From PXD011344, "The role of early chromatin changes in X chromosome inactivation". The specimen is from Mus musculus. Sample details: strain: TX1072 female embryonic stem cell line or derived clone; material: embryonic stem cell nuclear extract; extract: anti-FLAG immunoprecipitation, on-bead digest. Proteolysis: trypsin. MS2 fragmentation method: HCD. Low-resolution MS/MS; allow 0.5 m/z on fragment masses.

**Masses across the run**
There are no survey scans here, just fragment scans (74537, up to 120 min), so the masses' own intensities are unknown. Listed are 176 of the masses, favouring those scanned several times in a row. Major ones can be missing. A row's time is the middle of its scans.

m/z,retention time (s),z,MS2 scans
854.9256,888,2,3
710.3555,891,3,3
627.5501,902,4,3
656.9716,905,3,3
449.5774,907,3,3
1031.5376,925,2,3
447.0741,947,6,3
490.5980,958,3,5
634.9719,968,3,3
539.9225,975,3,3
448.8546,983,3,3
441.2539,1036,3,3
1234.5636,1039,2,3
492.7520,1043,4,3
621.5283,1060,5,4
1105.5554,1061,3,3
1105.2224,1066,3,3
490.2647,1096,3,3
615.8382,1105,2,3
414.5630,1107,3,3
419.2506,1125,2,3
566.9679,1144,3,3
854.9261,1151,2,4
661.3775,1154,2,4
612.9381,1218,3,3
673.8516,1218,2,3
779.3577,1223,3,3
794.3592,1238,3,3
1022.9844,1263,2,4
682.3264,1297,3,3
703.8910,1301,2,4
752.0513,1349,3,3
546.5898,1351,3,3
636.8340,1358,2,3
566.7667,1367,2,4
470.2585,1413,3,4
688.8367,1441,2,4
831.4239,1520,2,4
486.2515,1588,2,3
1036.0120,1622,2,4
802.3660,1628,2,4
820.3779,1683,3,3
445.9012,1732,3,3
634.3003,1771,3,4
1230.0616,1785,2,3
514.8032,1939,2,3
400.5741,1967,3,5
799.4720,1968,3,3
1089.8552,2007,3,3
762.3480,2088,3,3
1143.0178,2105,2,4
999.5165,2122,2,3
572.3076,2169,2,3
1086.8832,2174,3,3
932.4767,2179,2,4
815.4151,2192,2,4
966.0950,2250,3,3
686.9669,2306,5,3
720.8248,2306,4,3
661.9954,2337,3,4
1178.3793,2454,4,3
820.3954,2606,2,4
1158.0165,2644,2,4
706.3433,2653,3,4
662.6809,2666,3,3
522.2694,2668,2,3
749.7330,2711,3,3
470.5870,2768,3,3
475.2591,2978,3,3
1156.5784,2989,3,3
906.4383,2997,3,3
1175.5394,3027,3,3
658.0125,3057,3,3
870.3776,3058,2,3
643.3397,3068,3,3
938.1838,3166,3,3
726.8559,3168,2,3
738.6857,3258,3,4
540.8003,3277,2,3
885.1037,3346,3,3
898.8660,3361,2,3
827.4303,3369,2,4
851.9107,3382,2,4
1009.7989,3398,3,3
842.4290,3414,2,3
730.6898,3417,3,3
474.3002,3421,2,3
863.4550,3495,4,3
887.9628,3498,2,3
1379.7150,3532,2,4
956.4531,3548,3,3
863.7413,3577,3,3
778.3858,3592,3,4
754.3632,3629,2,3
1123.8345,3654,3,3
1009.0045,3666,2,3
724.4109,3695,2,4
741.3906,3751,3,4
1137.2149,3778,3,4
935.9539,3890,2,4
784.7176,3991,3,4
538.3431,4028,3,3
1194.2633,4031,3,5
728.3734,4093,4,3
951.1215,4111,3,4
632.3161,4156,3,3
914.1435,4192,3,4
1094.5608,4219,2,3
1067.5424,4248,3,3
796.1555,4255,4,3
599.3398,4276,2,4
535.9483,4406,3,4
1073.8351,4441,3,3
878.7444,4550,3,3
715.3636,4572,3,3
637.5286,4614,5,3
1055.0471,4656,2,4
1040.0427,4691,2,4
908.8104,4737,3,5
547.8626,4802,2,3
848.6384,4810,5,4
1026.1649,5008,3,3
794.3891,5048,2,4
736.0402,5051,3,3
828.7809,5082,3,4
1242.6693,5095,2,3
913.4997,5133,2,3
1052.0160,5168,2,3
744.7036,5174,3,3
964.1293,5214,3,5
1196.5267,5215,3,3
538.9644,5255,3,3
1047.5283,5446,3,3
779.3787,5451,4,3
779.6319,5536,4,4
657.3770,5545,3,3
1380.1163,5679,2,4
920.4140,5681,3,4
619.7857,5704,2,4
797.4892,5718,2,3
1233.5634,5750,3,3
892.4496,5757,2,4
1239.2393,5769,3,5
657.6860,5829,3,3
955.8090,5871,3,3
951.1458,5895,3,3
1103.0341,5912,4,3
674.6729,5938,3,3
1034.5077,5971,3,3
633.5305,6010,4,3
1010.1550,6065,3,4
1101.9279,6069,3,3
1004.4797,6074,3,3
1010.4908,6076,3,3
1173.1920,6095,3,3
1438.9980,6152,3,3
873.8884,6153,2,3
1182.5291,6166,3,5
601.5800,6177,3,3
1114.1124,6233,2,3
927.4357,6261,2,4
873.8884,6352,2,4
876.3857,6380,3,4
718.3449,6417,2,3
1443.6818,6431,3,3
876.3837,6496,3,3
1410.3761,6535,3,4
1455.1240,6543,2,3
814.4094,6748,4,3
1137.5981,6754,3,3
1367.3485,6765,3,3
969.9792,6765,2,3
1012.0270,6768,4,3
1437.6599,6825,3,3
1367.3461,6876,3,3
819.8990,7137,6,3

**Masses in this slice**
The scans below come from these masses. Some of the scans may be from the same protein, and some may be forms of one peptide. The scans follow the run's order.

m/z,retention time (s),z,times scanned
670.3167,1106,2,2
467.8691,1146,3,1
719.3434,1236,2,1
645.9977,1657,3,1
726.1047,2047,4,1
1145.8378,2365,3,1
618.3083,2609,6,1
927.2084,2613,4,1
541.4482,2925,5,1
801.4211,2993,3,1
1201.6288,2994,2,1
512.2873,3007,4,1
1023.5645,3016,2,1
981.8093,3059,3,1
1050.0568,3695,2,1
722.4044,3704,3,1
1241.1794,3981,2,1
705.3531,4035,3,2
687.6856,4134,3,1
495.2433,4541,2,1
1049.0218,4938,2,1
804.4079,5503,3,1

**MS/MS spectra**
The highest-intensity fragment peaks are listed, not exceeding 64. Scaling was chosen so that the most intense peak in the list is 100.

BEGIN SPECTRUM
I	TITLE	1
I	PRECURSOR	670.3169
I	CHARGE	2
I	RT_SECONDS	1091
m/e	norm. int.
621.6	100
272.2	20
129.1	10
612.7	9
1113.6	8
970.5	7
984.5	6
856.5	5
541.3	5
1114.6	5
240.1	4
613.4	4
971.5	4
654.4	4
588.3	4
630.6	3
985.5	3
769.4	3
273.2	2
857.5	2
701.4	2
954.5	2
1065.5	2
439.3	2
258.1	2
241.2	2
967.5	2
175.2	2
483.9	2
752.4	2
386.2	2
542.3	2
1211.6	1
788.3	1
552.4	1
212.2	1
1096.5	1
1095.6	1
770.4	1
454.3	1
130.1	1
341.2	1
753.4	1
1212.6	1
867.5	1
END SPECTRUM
Identified fragments: {"175.2": "y1", "272.2": "y2", "439.3": "y3", "954.5": "y8", "386.2": "b3", "588.3": "b5", "701.4": "b6", "341.2": "y3-H3PO4", "454.3": "y4-H3PO4", "541.3": "y5-H3PO4", "654.4": "y6-H3PO4", "769.4": "y7-H3PO4", "856.5": "y8-H3PO4", "984.5": "y9-H3PO4", "1065.5": "y9-NH3", "1113.6": "y10-H3PO4", "240.1": "b2-H2O", "970.5": "b9-H3PO4", "621.6": "precursor-H3PO4^2", "542.3": "y5-H3PO4+i", "857.5": "y8-H3PO4+i", "971.5": "b9-H3PO4+i", "985.5": "y9-H3PO4+i", "1114.6": "y10-H3PO4+i"}
Potential peptides: {"KEQSDISIS[Phospho]PR": "99%"}
From: Arginine/serine-rich coiled-coil protein 2 (Rsrc2, S4R2L4)

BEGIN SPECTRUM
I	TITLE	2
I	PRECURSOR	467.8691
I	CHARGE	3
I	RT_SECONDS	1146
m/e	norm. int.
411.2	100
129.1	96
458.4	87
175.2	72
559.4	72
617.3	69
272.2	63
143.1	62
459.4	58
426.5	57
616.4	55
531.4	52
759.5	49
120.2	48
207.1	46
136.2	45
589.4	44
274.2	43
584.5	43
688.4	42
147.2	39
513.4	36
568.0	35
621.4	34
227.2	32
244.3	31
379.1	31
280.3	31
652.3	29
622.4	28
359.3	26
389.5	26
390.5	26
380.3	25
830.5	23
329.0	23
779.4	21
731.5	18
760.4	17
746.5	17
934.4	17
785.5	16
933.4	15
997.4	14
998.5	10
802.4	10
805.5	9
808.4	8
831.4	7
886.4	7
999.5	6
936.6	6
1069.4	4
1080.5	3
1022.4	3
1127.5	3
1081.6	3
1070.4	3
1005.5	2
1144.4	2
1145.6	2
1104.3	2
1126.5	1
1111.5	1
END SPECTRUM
Identified fragments: {"147.2": "y1", "779.4": "y6", "997.4": "y8", "1144.4": "y9", "616.4": "y10^2", "411.2": "y10^3", "129.1": "y1-H2O", "1127.5": "y9-NH3", "143.1": "a2", "120.2": "F immonium", "998.5": "y8+i", "1145.6": "y9+i"}
Potential peptides: {"VASFCDHM[Oxidation]FNSK": "90%"}
From: Complement C1q subcomponent subunit C (C1qc, Q02105)

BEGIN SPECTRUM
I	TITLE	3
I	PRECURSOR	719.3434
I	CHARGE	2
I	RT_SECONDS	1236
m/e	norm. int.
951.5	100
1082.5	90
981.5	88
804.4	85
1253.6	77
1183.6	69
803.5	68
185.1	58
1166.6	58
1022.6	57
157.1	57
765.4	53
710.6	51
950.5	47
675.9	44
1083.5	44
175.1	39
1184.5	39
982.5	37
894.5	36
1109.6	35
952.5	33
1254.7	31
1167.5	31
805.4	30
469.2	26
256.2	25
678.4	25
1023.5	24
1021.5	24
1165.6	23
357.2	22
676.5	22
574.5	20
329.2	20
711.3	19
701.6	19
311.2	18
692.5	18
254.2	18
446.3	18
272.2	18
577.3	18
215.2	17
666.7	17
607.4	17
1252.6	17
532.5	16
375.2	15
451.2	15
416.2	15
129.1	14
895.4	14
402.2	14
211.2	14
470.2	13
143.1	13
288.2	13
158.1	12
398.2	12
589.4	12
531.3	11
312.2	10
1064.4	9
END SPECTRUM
Identified fragments: {"175.1": "y1", "272.2": "y2", "329.2": "y3", "950.5": "y9", "1021.5": "y10", "1253.6": "y12", "185.1": "b2", "1109.6": "b11", "1166.6": "b12", "254.2": "y2-H2O", "311.2": "y3-H2O", "288.2": "a3", "157.1": "a2 or y1-H2O", "710.6": "precursor-H2O^2", "1167.5": "b12+i", "1254.7": "y12+i"}
Potential peptides: {"LAMTASSENGFGPR": "90%", "SPSGSAFGSQENLR with an M+1 precursor": "5%"}
The evidence is split between these peptides.
From: Der1-like domain family, member 2 (Derl2, J3KMR6)

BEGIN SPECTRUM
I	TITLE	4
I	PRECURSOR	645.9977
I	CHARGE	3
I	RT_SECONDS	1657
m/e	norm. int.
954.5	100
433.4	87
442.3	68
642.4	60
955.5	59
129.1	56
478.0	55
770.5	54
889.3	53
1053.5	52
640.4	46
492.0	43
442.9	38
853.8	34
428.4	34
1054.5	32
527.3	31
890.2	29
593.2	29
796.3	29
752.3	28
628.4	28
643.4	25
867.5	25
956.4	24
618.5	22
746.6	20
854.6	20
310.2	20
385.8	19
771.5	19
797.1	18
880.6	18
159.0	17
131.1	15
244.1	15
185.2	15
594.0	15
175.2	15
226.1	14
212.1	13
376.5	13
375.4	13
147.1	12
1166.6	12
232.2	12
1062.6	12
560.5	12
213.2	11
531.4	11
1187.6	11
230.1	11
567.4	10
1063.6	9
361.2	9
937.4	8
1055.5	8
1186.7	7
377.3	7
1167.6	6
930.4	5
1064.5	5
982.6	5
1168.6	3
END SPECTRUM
Identified fragments: {"147.1": "y1", "310.2": "y2", "567.4": "y4", "752.3": "y6", "867.5": "y7", "954.5": "y8", "478.0": "y8^2", "1053.5": "y9", "1166.6": "y10", "642.4": "b6", "770.5": "b7", "385.8": "b7^2", "442.3": "b8^2", "982.6": "b9", "492.0": "b9^2", "593.2": "b11^2", "628.4": "b12^2", "129.1": "y1-H2O", "937.4": "y8-NH3", "433.4": "b8-H2O^2", "527.3": "b5 or y9^2", "640.4": "precursor-H2O^3", "643.4": "b6+i", "771.5": "b7+i", "955.5": "y8+i", "1054.5": "y9+i", "1167.6": "y10+i"}
Potential peptides: {"AREGLDKLVSDANEQYK": "99%"}
From: Microtubule-actin cross-linking factor 1, isoforms 1/2/3/4 (Macf1, Q9QXZ0)

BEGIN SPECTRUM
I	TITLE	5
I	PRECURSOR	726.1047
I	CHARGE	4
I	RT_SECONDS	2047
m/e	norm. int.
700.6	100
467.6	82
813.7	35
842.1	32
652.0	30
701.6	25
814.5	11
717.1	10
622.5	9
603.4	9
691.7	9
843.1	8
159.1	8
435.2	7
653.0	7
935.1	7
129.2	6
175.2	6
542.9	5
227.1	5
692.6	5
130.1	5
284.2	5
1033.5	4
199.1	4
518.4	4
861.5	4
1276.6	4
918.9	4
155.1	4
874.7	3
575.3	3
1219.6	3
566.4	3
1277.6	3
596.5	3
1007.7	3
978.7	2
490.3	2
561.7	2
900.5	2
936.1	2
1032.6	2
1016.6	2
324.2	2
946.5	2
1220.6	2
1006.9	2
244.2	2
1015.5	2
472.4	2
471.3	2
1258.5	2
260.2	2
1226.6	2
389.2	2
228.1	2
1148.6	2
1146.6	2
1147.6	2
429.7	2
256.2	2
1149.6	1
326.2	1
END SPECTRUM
Identified fragments: {"175.2": "y1", "652.0": "y12^2", "700.6": "y13^2", "467.6": "y13^3", "813.7": "y15^2", "842.1": "y16^2", "935.1": "y17^2", "978.7": "y18^2", "260.2": "b2", "389.2": "b3", "490.3": "b4", "603.4": "b5", "946.5": "b9", "1219.6": "b11", "1276.6": "b12", "691.7": "y13-H2O^2", "1016.6": "b10-NH3", "861.5": "a8", "159.1": "W immonium", "1220.6": "b11+i", "1277.6": "b12+i"}
Potential peptides: {"MKETIQGTGSWGPEPPGPGTTYSNPRR": "99%"}
From: Sentrin-specific protease 3 (Senp3, Q9EP97)

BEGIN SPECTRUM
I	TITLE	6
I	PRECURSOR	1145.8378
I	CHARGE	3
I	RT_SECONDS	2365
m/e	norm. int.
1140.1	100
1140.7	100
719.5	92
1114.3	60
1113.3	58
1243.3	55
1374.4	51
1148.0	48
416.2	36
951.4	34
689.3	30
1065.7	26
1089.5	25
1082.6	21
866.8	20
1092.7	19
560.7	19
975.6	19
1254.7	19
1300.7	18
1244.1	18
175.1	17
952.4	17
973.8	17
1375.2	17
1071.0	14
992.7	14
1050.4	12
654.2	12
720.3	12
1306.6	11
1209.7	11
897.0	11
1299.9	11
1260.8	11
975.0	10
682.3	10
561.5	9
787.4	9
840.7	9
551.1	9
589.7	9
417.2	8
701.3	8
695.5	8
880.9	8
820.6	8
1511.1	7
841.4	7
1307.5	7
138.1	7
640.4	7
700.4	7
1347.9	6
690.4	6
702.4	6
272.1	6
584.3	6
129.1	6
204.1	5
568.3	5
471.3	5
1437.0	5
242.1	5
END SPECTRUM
Identified fragments: {"175.1": "y1", "560.7": "y12^2", "719.5": "y15^2", "820.6": "y17^2", "1065.7": "y22^2", "1243.3": "y25^2", "1300.7": "y26^2", "1374.4": "y27^2", "1511.1": "y30^2", "416.2": "b4", "689.3": "b7", "951.4": "b9", "589.7": "b11^2", "1306.6": "b12", "654.2": "b12^2", "1050.4": "b20^2", "787.4": "y8-NH3", "129.1": "a1", "1140.1": "precursor-H2O^3", "417.2": "b4+i", "952.4": "b9+i", "1307.5": "b12+i"}
Potential peptides: {"RGSDASDFDLLETQSACSDTSESSAAGGQGSSRR": "90%"}
From: Microtubule-actin cross-linking factor 1, isoforms 1/2/3/4 (Macf1, Q9QXZ0)

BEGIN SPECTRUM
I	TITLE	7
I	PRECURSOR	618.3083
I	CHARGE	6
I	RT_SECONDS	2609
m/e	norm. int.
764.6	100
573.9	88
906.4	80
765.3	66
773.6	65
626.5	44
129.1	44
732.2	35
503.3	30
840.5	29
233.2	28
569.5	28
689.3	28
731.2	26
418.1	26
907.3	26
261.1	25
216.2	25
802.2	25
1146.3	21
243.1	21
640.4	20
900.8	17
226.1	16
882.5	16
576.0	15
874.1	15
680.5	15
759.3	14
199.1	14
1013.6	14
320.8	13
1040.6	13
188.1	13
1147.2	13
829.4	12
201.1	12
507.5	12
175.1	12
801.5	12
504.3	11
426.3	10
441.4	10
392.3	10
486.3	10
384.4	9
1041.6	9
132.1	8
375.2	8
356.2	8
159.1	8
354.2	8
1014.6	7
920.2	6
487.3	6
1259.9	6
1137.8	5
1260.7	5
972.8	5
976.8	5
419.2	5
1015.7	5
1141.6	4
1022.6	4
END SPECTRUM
Identified fragments: {"175.1": "y1", "503.3": "y4", "640.4": "y5", "320.8": "y5^2", "882.5": "y7", "1013.6": "y8", "507.5": "y8^2", "576.0": "y9^2", "626.5": "y10^2", "689.3": "y17^3", "732.2": "y18^3", "1146.3": "y19^2", "764.6": "y19^3", "802.2": "y20^3", "1259.9": "y22^2", "840.5": "y22^3", "874.1": "y23^3", "906.4": "y24^3", "261.1": "b2", "375.2": "b3", "188.1": "b3^2", "1022.6": "b28^3", "243.1": "b2-H2O", "1040.6": "b20-H2O^2", "233.2": "a2", "504.3": "y4+i", "1014.6": "y8+i"}
Potential peptides: {"MENQLSASKPTGGLPETAREQLDTHMELHSQLR": "99%"}
From: Microtubule-actin cross-linking factor 1, isoforms 1/2/3/4 (Macf1, Q9QXZ0)

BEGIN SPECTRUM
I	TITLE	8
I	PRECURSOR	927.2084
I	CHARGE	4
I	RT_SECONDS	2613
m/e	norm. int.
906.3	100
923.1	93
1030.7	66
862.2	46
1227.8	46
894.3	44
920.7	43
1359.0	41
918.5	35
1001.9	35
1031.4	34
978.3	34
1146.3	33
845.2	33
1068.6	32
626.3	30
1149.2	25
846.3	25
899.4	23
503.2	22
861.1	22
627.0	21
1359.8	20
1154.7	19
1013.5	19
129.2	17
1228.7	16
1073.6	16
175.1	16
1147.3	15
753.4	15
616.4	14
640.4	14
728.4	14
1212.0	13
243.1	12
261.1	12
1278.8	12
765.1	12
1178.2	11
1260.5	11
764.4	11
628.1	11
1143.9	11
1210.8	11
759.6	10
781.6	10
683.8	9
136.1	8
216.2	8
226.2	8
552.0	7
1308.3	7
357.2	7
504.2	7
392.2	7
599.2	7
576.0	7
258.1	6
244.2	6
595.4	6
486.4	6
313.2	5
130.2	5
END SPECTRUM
Identified fragments: {"175.1": "y1", "640.4": "y5", "753.4": "y6", "1013.5": "y8", "576.0": "y9^2", "626.3": "y10^2", "683.8": "y11^2", "1146.3": "y19^2", "764.4": "y19^3", "1359.0": "y24^2", "906.3": "y24^3", "1001.9": "y27^3", "1030.7": "y28^3", "1149.2": "y31^3", "261.1": "b2", "616.4": "b5", "1227.8": "b23^2", "357.2": "b3-H2O", "599.2": "b5-NH3", "503.2": "y4 or b4"}
Potential peptides: {"MENQLSASKPTGGLPETAREQLDTHMELHSQLR with an M+1 precursor": "80%"}
From: Microtubule-actin cross-linking factor 1, isoforms 1/2/3/4 (Macf1, Q9QXZ0), if the peptide is right

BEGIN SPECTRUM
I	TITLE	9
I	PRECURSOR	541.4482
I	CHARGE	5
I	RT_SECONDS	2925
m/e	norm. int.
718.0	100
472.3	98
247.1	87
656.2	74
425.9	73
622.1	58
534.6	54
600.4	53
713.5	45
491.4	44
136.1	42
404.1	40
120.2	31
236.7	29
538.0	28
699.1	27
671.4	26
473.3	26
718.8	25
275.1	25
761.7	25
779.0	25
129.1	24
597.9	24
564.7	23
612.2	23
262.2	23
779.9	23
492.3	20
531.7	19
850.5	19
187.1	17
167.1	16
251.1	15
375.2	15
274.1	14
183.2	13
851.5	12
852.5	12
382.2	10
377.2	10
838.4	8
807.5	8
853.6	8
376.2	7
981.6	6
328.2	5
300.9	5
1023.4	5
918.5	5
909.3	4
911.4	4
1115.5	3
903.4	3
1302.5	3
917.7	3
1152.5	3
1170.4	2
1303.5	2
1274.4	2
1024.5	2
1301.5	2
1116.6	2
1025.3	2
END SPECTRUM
Identified fragments: {"262.2": "y2", "375.2": "y3", "472.3": "y4", "236.7": "y4^2", "600.4": "y5", "300.9": "y5^2", "713.5": "y6", "850.5": "y7", "425.9": "y7^2", "981.6": "y8", "491.4": "y8^2", "275.1": "b2", "404.1": "b3", "918.5": "b16-H2O^2", "247.1": "a2", "622.1": "y16^3 or y10^2", "538.0": "precursor-H2O^5", "120.2": "F immonium", "136.1": "Y immonium", "473.3": "y4+i", "851.5": "y7+i"}
Potential peptides: {"[Gln->pyro-Glu]-QYEM[Oxidation]GECTRGGFCNFMHLKPISR": "90%"}
From: Splicing factor U2AF 35 kDa subunit (U2af1, Q9D883)

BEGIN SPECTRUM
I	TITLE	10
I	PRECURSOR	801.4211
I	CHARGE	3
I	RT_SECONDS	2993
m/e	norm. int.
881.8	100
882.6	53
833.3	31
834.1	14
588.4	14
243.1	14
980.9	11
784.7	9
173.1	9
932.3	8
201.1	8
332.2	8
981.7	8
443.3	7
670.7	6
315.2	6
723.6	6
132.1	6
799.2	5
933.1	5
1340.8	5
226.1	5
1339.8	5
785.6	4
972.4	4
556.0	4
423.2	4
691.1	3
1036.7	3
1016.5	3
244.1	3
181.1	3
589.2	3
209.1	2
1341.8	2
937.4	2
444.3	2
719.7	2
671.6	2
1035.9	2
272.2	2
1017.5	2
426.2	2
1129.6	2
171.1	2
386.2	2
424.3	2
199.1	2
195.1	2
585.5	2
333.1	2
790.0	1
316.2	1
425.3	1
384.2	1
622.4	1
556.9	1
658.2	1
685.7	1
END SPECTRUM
Identified fragments: {"272.2": "y2", "386.2": "y3", "1016.5": "y9", "1129.6": "y10", "1339.8": "y12", "670.7": "y12^2", "784.7": "y14^2", "833.3": "y15^2", "881.8": "y16^2", "588.4": "y16^3", "932.3": "y17^2", "980.9": "y18^2", "201.1": "b2", "315.2": "b3", "443.3": "b4", "173.1": "a2", "444.3": "b4+i", "1017.5": "y9+i"}
Potential peptides: {"SLNQPTPPPMPILSQSEAKNPR": "99%"}
From: Microtubule-actin cross-linking factor 1, isoforms 1/2/3/4 (Macf1, Q9QXZ0)

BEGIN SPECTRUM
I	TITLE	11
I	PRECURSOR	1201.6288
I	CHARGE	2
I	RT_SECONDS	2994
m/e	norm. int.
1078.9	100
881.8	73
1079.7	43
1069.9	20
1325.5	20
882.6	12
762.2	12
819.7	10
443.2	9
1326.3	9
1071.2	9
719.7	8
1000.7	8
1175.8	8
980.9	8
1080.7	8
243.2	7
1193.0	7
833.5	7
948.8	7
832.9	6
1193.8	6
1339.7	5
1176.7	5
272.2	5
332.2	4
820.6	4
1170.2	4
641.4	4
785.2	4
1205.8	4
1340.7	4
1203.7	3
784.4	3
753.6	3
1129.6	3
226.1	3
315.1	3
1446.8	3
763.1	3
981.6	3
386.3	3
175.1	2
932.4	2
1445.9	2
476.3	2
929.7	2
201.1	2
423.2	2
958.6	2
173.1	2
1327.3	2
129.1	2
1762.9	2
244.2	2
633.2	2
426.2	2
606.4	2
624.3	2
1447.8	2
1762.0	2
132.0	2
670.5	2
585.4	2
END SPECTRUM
Same neutral mass as scan 10, at another charge and at about the same time. Shared peaks include that scan's b4, y2, y3, y10, y12, y15^2, y16^2 and y18^2.
Identified fragments: {"175.1": "y1", "272.2": "y2", "386.3": "y3", "585.4": "y5", "929.7": "y8", "1129.6": "y10", "1339.7": "y12", "832.9": "y15^2", "881.8": "y16^2", "980.9": "y18^2", "201.1": "b2", "315.1": "b3", "443.2": "b4", "641.4": "b6", "932.4": "b9", "426.2": "b4-NH3", "624.3": "b6-NH3", "173.1": "a2", "1445.9": "a14", "1340.7": "y12+i"}
Potential peptides: {"SLNQPTPPPMPILSQSEAKNPR": "99%"}
From: Microtubule-actin cross-linking factor 1, isoforms 1/2/3/4 (Macf1, Q9QXZ0)

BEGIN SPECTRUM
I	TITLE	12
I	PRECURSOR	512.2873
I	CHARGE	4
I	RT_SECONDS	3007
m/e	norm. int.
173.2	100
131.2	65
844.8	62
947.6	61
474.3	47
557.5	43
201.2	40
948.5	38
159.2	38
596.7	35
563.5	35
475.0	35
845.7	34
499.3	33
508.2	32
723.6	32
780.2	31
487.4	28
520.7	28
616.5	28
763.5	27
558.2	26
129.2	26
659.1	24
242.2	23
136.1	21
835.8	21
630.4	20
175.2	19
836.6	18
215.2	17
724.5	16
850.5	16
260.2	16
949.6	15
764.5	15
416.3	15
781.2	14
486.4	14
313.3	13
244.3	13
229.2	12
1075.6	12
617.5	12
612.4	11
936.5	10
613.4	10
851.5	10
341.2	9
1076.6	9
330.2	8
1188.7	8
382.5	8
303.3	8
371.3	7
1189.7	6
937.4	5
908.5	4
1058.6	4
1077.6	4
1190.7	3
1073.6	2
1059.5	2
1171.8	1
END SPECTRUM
Identified fragments: {"175.2": "y1", "303.3": "y2", "416.3": "y3", "487.4": "y4", "244.3": "y4^2", "616.5": "y5", "763.5": "y6", "382.5": "y6^2", "850.5": "y7", "947.6": "y8", "474.3": "y8^2", "1075.6": "y9", "1188.7": "y10", "659.1": "y11^2", "723.6": "y12^2", "780.2": "y13^2", "520.7": "y13^3", "844.8": "y14^2", "563.5": "y14^3", "596.7": "y15^3", "630.4": "y16^3", "159.2": "b2", "260.2": "b3", "486.4": "b9^2", "936.5": "b17^2", "1058.6": "y9-NH3", "242.2": "b3-H2O", "341.2": "b4-H2O", "131.2": "a2", "508.2": "precursor-H2O^4", "617.5": "y5+i", "764.5": "y6+i", "851.5": "y7+i", "948.5": "y8+i", "1059.5": "y9-NH3+i", "1076.6": "y9+i", "1189.7": "y10+i"}
Potential peptides: {"SATVELEKLQPSFEALKR": "99%"}
From: Microtubule-actin cross-linking factor 1, isoforms 1/2/3/4 (Macf1, Q9QXZ0)

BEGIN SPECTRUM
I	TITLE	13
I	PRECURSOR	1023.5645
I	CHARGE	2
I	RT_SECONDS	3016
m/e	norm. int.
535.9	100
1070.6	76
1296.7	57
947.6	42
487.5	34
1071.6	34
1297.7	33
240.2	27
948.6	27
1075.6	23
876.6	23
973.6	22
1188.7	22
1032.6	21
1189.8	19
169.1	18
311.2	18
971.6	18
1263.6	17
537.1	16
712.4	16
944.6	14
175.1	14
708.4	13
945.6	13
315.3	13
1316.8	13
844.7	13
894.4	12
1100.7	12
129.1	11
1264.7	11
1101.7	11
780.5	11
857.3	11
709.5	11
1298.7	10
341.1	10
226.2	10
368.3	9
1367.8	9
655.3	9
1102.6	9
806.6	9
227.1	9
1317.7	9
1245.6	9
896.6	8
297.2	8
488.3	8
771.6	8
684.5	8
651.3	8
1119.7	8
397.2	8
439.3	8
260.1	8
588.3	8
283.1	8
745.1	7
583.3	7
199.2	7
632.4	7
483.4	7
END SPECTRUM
Same neutral mass as scan 12, in a different charge state and at about the same time. Shared peaks include scan 12's b3, y1, y4, y8, y9, y10 and y14^2.
Identified fragments: {"175.1": "y1", "487.5": "y4", "947.6": "y8", "1075.6": "y9", "1188.7": "y10", "1316.8": "y11", "844.7": "y14^2", "944.6": "y16^2", "260.1": "b3", "971.6": "b9", "341.1": "b4-H2O", "583.3": "b6-H2O", "712.4": "b7-H2O", "948.6": "y8+i", "1189.8": "y10+i", "1317.7": "y11+i"}
Potential peptides: {"SATVELEKLQPSFEALKR": "99%"}
From: Microtubule-actin cross-linking factor 1, isoforms 1/2/3/4 (Macf1, Q9QXZ0)

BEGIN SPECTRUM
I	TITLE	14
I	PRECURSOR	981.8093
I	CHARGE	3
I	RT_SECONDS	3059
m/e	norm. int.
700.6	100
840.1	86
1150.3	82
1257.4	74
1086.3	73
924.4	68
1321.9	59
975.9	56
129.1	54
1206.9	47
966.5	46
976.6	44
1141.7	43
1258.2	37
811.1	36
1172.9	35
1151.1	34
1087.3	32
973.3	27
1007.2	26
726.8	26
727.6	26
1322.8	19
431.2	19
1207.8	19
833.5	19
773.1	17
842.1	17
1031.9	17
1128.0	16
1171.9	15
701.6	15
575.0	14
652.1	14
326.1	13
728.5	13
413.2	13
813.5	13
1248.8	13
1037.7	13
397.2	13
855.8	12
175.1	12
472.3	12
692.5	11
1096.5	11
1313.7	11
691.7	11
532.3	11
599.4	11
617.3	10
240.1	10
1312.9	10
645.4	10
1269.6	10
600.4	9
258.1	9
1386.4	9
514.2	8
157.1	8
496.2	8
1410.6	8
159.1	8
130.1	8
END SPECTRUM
Compared with scan 5, the neutral mass is about 42.02 Da heavier. The peaks in common include scan 5's y1, y12^2, y13^2 and y16^2. Moved by the same mass: scan 5's b3 to 431.2, b4 to 532.3, b5 to 645.4.
Identified fragments: {"175.1": "y1", "575.0": "y10^2", "652.1": "y12^2", "700.6": "y13^2", "842.1": "y16^2", "1007.2": "y19^2", "1086.3": "y21^2", "1150.3": "y22^2", "1206.9": "y23^2", "1257.4": "y24^2", "1321.9": "y25^2", "924.4": "y26^3", "431.2": "b3", "532.3": "b4", "645.4": "b5", "773.1": "b14^2", "157.1": "y1-H2O", "413.2": "b3-H2O", "514.2": "b4-H2O", "966.5": "b19-H2O^2", "617.3": "a5", "813.5": "y15^2 or b7-NH3", "159.1": "W immonium"}
Potential peptides: {"[Acetyl]-MKETIQGTGSWGPEPPGPGTTYSNPRR": "98%"}
From: Sentrin-specific protease 3 (Senp3, Q9EP97)

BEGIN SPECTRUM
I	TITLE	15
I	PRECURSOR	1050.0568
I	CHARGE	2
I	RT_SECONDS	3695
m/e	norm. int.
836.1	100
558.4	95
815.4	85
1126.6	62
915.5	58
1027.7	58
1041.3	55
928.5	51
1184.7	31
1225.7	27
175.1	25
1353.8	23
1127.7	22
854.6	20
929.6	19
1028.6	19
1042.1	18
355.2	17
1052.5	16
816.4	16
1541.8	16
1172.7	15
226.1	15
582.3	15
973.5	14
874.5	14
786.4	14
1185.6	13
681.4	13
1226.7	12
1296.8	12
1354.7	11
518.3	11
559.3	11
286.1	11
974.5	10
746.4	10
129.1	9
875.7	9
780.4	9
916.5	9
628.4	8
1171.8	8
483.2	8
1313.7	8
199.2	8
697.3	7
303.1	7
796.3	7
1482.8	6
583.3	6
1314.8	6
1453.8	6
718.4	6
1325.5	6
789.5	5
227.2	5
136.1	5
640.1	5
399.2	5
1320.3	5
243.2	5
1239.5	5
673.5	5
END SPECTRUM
Identified fragments: {"175.1": "y1", "303.1": "y2", "558.4": "y5", "673.5": "y6", "786.4": "y7", "915.5": "y8", "836.1": "y15^2", "227.2": "b2", "1184.7": "b11", "1313.7": "b12", "1541.8": "b14", "399.2": "y3-NH3", "1453.8": "y13-NH3", "796.3": "b8-H2O", "199.2": "a2", "286.1": "y2-NH3 or a3", "1041.3": "precursor-H2O^2", "559.3": "y5+i", "916.5": "y8+i", "1185.6": "b11+i", "1314.8": "b12+i"}
Potential peptides: {"LISDTVGQRVDEIDAAIQR": "90%"}
From: Microtubule-actin cross-linking factor 1, isoforms 1/2/3/4 (Macf1, Q9QXZ0)

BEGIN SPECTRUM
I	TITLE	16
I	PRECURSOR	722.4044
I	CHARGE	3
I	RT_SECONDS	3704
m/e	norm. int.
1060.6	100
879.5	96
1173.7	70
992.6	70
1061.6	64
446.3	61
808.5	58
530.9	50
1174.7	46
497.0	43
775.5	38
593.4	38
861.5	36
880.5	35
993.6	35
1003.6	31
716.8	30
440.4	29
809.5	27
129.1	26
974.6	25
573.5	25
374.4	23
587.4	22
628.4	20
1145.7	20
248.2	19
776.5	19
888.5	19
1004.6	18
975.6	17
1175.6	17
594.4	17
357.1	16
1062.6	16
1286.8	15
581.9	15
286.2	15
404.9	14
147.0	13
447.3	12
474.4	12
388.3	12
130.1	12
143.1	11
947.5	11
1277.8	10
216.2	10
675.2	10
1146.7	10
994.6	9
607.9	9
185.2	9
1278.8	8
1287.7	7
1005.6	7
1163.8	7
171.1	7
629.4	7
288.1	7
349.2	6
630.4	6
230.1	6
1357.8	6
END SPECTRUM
Identified fragments: {"147.0": "y1", "248.2": "y2", "349.2": "y3", "446.3": "y4", "593.4": "y5", "808.5": "y7", "404.9": "y7^2", "879.5": "y8", "440.4": "y8^2", "992.6": "y9", "497.0": "y9^2", "581.9": "y11^2", "1277.8": "y12", "628.4": "b5", "775.5": "b6", "888.5": "b7", "1003.6": "b8", "1060.6": "b9", "530.9": "b9^2", "1173.7": "b10", "587.4": "b10^2", "1286.8": "b11", "1357.8": "b12", "129.1": "y1-H2O", "230.1": "y2-H2O", "861.5": "y8-H2O", "388.3": "b6^2 or y11^3", "1145.7": "y11-NH3 or a10", "716.8": "precursor-H2O^3", "447.3": "y4+i", "594.4": "y5+i", "629.4": "b5+i", "776.5": "b6+i", "809.5": "y7+i", "880.5": "y8+i", "993.6": "y9+i", "1004.6": "b8+i", "1061.6": "b9+i", "1174.7": "b10+i", "1278.8": "y12+i", "1287.7": "b11+i"}
Potential peptides: {"ITRQEFIDGILASKFPTTK": "99%"}
From: Microtubule-actin cross-linking factor 1, isoforms 1/2/3/4 (Macf1, Q9QXZ0)

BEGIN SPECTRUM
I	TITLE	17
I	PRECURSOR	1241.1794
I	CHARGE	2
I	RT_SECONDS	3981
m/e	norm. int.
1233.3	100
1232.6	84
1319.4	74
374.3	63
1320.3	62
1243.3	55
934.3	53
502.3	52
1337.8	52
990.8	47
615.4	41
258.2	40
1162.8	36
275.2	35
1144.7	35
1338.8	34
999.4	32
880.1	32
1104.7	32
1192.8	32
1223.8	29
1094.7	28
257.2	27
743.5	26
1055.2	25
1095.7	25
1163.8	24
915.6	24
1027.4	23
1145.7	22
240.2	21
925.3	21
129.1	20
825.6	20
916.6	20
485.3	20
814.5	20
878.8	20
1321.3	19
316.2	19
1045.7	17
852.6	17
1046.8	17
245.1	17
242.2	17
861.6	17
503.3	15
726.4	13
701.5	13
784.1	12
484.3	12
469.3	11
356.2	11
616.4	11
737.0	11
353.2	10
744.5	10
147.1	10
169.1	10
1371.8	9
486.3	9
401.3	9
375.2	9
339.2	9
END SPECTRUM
Identified fragments: {"147.1": "y1", "275.2": "y2", "374.3": "y3", "502.3": "y4", "615.4": "y5", "743.5": "y6", "814.5": "y7", "915.6": "y8", "1144.7": "y10", "245.1": "b2", "316.2": "b3", "852.6": "b8", "1094.7": "b10", "1337.8": "b12", "784.1": "b14^2", "934.3": "b17^2", "990.8": "b18^2", "257.2": "y2-H2O", "258.2": "y2-NH3", "356.2": "y3-H2O", "484.3": "y4-H2O", "485.3": "y4-NH3", "726.4": "y6-NH3", "401.3": "a4", "1232.6": "precursor-H2O^2", "375.2": "y3+i", "503.3": "y4+i", "616.4": "y5+i", "744.5": "y6+i", "1145.7": "y10+i", "1338.8": "b12+i"}
Potential peptides: {"LMALGPIRLEQDQTTAQLQVQK": "99%"}
From: Microtubule-actin cross-linking factor 1, isoforms 1/2/3/4 (Macf1, Q9QXZ0)

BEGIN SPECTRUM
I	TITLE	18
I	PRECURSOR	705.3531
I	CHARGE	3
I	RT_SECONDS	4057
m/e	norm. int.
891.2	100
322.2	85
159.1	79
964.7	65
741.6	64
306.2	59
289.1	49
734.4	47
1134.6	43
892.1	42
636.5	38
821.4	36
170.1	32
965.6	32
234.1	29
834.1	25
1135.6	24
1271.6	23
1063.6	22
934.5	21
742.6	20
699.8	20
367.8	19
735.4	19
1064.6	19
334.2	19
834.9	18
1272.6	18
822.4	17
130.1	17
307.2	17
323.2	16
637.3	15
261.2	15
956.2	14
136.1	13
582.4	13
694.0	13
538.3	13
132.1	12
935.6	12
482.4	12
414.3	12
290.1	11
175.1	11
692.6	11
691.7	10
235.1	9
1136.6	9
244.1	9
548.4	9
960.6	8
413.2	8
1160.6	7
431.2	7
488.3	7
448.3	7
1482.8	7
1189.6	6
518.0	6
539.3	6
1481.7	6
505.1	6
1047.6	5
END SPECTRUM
Identified fragments: {"175.1": "y1", "322.2": "y2", "538.3": "y4", "637.3": "y5", "734.4": "y6", "367.8": "y6^2", "821.4": "y7", "934.5": "y8", "1063.6": "y9", "1134.6": "y10", "1271.6": "y11", "636.5": "y11^2", "1481.7": "y13", "741.6": "y13^2", "834.1": "y15^2", "891.2": "y16^2", "964.7": "y17^2", "334.2": "b2", "448.3": "b3", "505.1": "b4", "431.2": "b3-NH3", "306.2": "a2", "159.1": "W immonium", "539.3": "y4+i", "735.4": "y6+i", "822.4": "y7+i", "935.6": "y8+i", "1064.6": "y9+i", "1135.6": "y10+i", "1272.6": "y11+i"}
Potential peptides: {"WFNGQPIHAELSPVTDFR": "99%"}
From: Splicing factor U2AF 35 kDa subunit (U2af1, Q9D883)

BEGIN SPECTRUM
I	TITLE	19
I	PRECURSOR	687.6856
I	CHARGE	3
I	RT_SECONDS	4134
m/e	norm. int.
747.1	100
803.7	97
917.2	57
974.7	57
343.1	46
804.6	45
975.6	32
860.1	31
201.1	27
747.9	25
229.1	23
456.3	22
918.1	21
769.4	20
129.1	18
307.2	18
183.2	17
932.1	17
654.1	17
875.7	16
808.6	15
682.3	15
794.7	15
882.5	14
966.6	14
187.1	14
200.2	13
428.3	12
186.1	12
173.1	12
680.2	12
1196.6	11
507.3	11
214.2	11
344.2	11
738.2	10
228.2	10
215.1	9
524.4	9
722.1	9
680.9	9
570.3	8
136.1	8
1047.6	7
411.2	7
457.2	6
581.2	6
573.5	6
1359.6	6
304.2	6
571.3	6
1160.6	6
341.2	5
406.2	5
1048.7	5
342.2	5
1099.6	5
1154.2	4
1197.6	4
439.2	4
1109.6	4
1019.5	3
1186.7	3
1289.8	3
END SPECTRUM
Identified fragments: {"307.2": "y3", "406.2": "y4", "507.3": "y5", "654.1": "y11^2", "747.1": "y13^2", "803.7": "y14^2", "860.1": "y15^2", "917.2": "y16^2", "974.7": "y17^2", "229.1": "b2", "343.1": "b3", "456.3": "b4", "129.1": "y1-H2O", "186.1": "y2-H2O", "187.1": "y2-NH3", "794.7": "y14-H2O^2", "439.2": "b4-NH3", "201.1": "a2", "428.3": "a4", "769.4": "b13-NH3^2 or b13-H2O^2", "457.2": "b4+i"}
Potential peptides: {"LDNLLGEVRDKWDTVCGK": "99%"}
From: Microtubule-actin cross-linking factor 1, isoforms 1/2/3/4 (Macf1, Q9QXZ0)

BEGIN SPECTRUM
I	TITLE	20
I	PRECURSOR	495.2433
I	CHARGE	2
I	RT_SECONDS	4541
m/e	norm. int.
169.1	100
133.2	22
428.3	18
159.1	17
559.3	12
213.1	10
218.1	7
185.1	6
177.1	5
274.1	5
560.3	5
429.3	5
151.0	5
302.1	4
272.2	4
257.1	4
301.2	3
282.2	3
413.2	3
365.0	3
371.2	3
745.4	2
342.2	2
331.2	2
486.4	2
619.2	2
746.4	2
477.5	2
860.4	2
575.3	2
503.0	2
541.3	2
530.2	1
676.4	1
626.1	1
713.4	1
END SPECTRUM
Identified fragments: {"218.1": "y2", "331.2": "y3", "428.3": "y4", "559.3": "y5", "745.4": "y6", "860.4": "y7", "541.3": "y5-H2O", "413.2": "b3-H2O", "486.4": "precursor-H2O^2", "159.1": "W immonium", "429.3": "y4+i", "560.3": "y5+i"}
Potential peptides: {"[Acetyl]-SDWMPIAK": "95%"}
From: U11/U12 small nuclear ribonucleoprotein 35 kDa protein (Snrnp35, Q9D384)

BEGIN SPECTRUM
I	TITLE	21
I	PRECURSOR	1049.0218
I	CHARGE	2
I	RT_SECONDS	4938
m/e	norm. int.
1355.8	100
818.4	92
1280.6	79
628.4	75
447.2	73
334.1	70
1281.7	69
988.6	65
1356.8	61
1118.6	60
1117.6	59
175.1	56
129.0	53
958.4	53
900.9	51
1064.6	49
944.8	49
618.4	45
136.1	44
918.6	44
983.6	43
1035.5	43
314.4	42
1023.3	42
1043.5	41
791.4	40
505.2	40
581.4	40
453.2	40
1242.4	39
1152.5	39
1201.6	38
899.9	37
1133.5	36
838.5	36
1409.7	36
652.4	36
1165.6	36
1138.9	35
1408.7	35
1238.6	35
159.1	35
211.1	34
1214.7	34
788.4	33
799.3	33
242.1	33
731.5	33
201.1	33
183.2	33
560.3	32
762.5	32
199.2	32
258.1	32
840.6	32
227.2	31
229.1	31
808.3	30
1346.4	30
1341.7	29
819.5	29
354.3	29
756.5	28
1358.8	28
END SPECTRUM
Identified fragments: {"175.1": "y1", "505.2": "y4", "618.4": "y5", "731.5": "y6", "818.4": "y7", "988.6": "y9", "1117.6": "y10", "1280.6": "y11", "1408.7": "y12", "334.1": "b3", "447.2": "b4", "560.3": "b5", "136.1": "Y immonium", "819.5": "y7+i", "1281.7": "y11+i", "1409.7": "y12+i"}
Potential peptides: {"TECLIQQYEAVSLLNSER with an M+1 precursor": "99%"}
From: Microtubule-actin cross-linking factor 1, isoforms 1/2/3/4 (Macf1, Q9QXZ0)

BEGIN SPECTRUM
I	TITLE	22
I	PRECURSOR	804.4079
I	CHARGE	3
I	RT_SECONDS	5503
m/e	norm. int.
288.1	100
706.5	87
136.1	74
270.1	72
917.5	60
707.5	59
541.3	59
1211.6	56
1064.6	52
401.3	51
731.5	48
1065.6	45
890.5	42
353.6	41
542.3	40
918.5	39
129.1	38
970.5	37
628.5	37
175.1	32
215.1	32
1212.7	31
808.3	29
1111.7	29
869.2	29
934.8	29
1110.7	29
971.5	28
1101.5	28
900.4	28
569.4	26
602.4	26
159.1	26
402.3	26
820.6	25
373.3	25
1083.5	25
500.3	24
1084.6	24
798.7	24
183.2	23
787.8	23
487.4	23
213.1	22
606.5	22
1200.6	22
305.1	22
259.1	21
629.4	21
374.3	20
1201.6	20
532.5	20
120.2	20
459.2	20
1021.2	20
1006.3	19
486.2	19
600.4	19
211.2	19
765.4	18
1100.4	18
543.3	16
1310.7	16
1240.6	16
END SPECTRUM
Identified fragments: {"175.1": "y1", "487.4": "y4", "602.4": "y5", "731.5": "y6", "917.5": "y7", "459.2": "y7^2", "1064.6": "y8", "1211.6": "y9", "606.5": "y9^2", "1310.7": "y10", "1021.2": "y16^2", "486.2": "b4", "970.5": "b8", "1101.5": "b9", "1200.6": "b10", "900.4": "y7-NH3", "215.1": "a2", "1083.5": "b17^2 or b9-H2O", "798.7": "precursor-H2O^3", "120.2": "F immonium", "159.1": "W immonium", "918.5": "y7+i", "971.5": "b8+i", "1201.6": "b10+i", "1212.7": "y9+i"}
Potential peptides: {"EIQDKLDQMVFFWEDIKAR": "99%"}
From: Microtubule-actin cross-linking factor 1, isoforms 1/2/3/4 (Macf1, Q9QXZ0)

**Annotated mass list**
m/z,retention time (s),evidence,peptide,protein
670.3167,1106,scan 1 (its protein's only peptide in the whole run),KEQSDISIS[Phospho]PR,Rsrc2 (rests on one peptide)
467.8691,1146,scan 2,VASFCDHM[Oxidation]FNSK,C1qc
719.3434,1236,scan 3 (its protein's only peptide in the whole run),LAMTASSENGFGPR,Derl2 (rests on one peptide)
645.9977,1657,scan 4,AREGLDKLVSDANEQYK,Macf1
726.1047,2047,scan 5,MKETIQGTGSWGPEPPGPGTTYSNPRR,Senp3
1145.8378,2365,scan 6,RGSDASDFDLLETQSACSDTSESSAAGGQGSSRR,Macf1
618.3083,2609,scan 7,MENQLSASKPTGGLPETAREQLDTHMELHSQLR,Macf1
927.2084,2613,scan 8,MENQLSASKPTGGLPETAREQLDTHMELHSQLR with an M+1 precursor (uncertain),"Macf1, if the peptide is right"
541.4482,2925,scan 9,[Gln->pyro-Glu]-QYEM[Oxidation]GECTRGGFCNFMHLKPISR,U2af1
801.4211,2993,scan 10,SLNQPTPPPMPILSQSEAKNPR,Macf1
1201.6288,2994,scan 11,SLNQPTPPPMPILSQSEAKNPR,Macf1
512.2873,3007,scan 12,SATVELEKLQPSFEALKR,Macf1
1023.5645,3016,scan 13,SATVELEKLQPSFEALKR,Macf1
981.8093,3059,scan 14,[Acetyl]-MKETIQGTGSWGPEPPGPGTTYSNPRR,Senp3
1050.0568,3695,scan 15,LISDTVGQRVDEIDAAIQR,Macf1
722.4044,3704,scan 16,ITRQEFIDGILASKFPTTK,Macf1
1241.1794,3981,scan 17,LMALGPIRLEQDQTTAQLQVQK,Macf1
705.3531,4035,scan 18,WFNGQPIHAELSPVTDFR,U2af1
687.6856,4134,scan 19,LDNLLGEVRDKWDTVCGK,Macf1
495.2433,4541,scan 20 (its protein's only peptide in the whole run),[Acetyl]-SDWMPIAK,Snrnp35 (rests on one peptide)
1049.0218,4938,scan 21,TECLIQQYEAVSLLNSER with an M+1 precursor,Macf1
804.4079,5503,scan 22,EIQDKLDQMVFFWEDIKAR,Macf1

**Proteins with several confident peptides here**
- Scans 4, 6, 7, 10, 11, 12, 13, 15, 16, 17, 19, 21 and 22: 11 peptides of Microtubule-actin cross-linking factor 1, isoforms 1/2/3/4 (Macf1, Q9QXZ0). These scans cover residues 5596-5631, 5653-5674, 5713-5730, 5892-5909, 5929-5947, 6307-6339, 6587-6604, 6923-6944, 7021-7039 and 7294-7327 of its 7354 residues. Scan 8 may belong here too.
- Scans 9 and 18: 2 peptides of Splicing factor U2AF 35 kDa subunit (U2af1, Q9D883). These scans cover residues 134-151 and 157-179 of its 239 residues.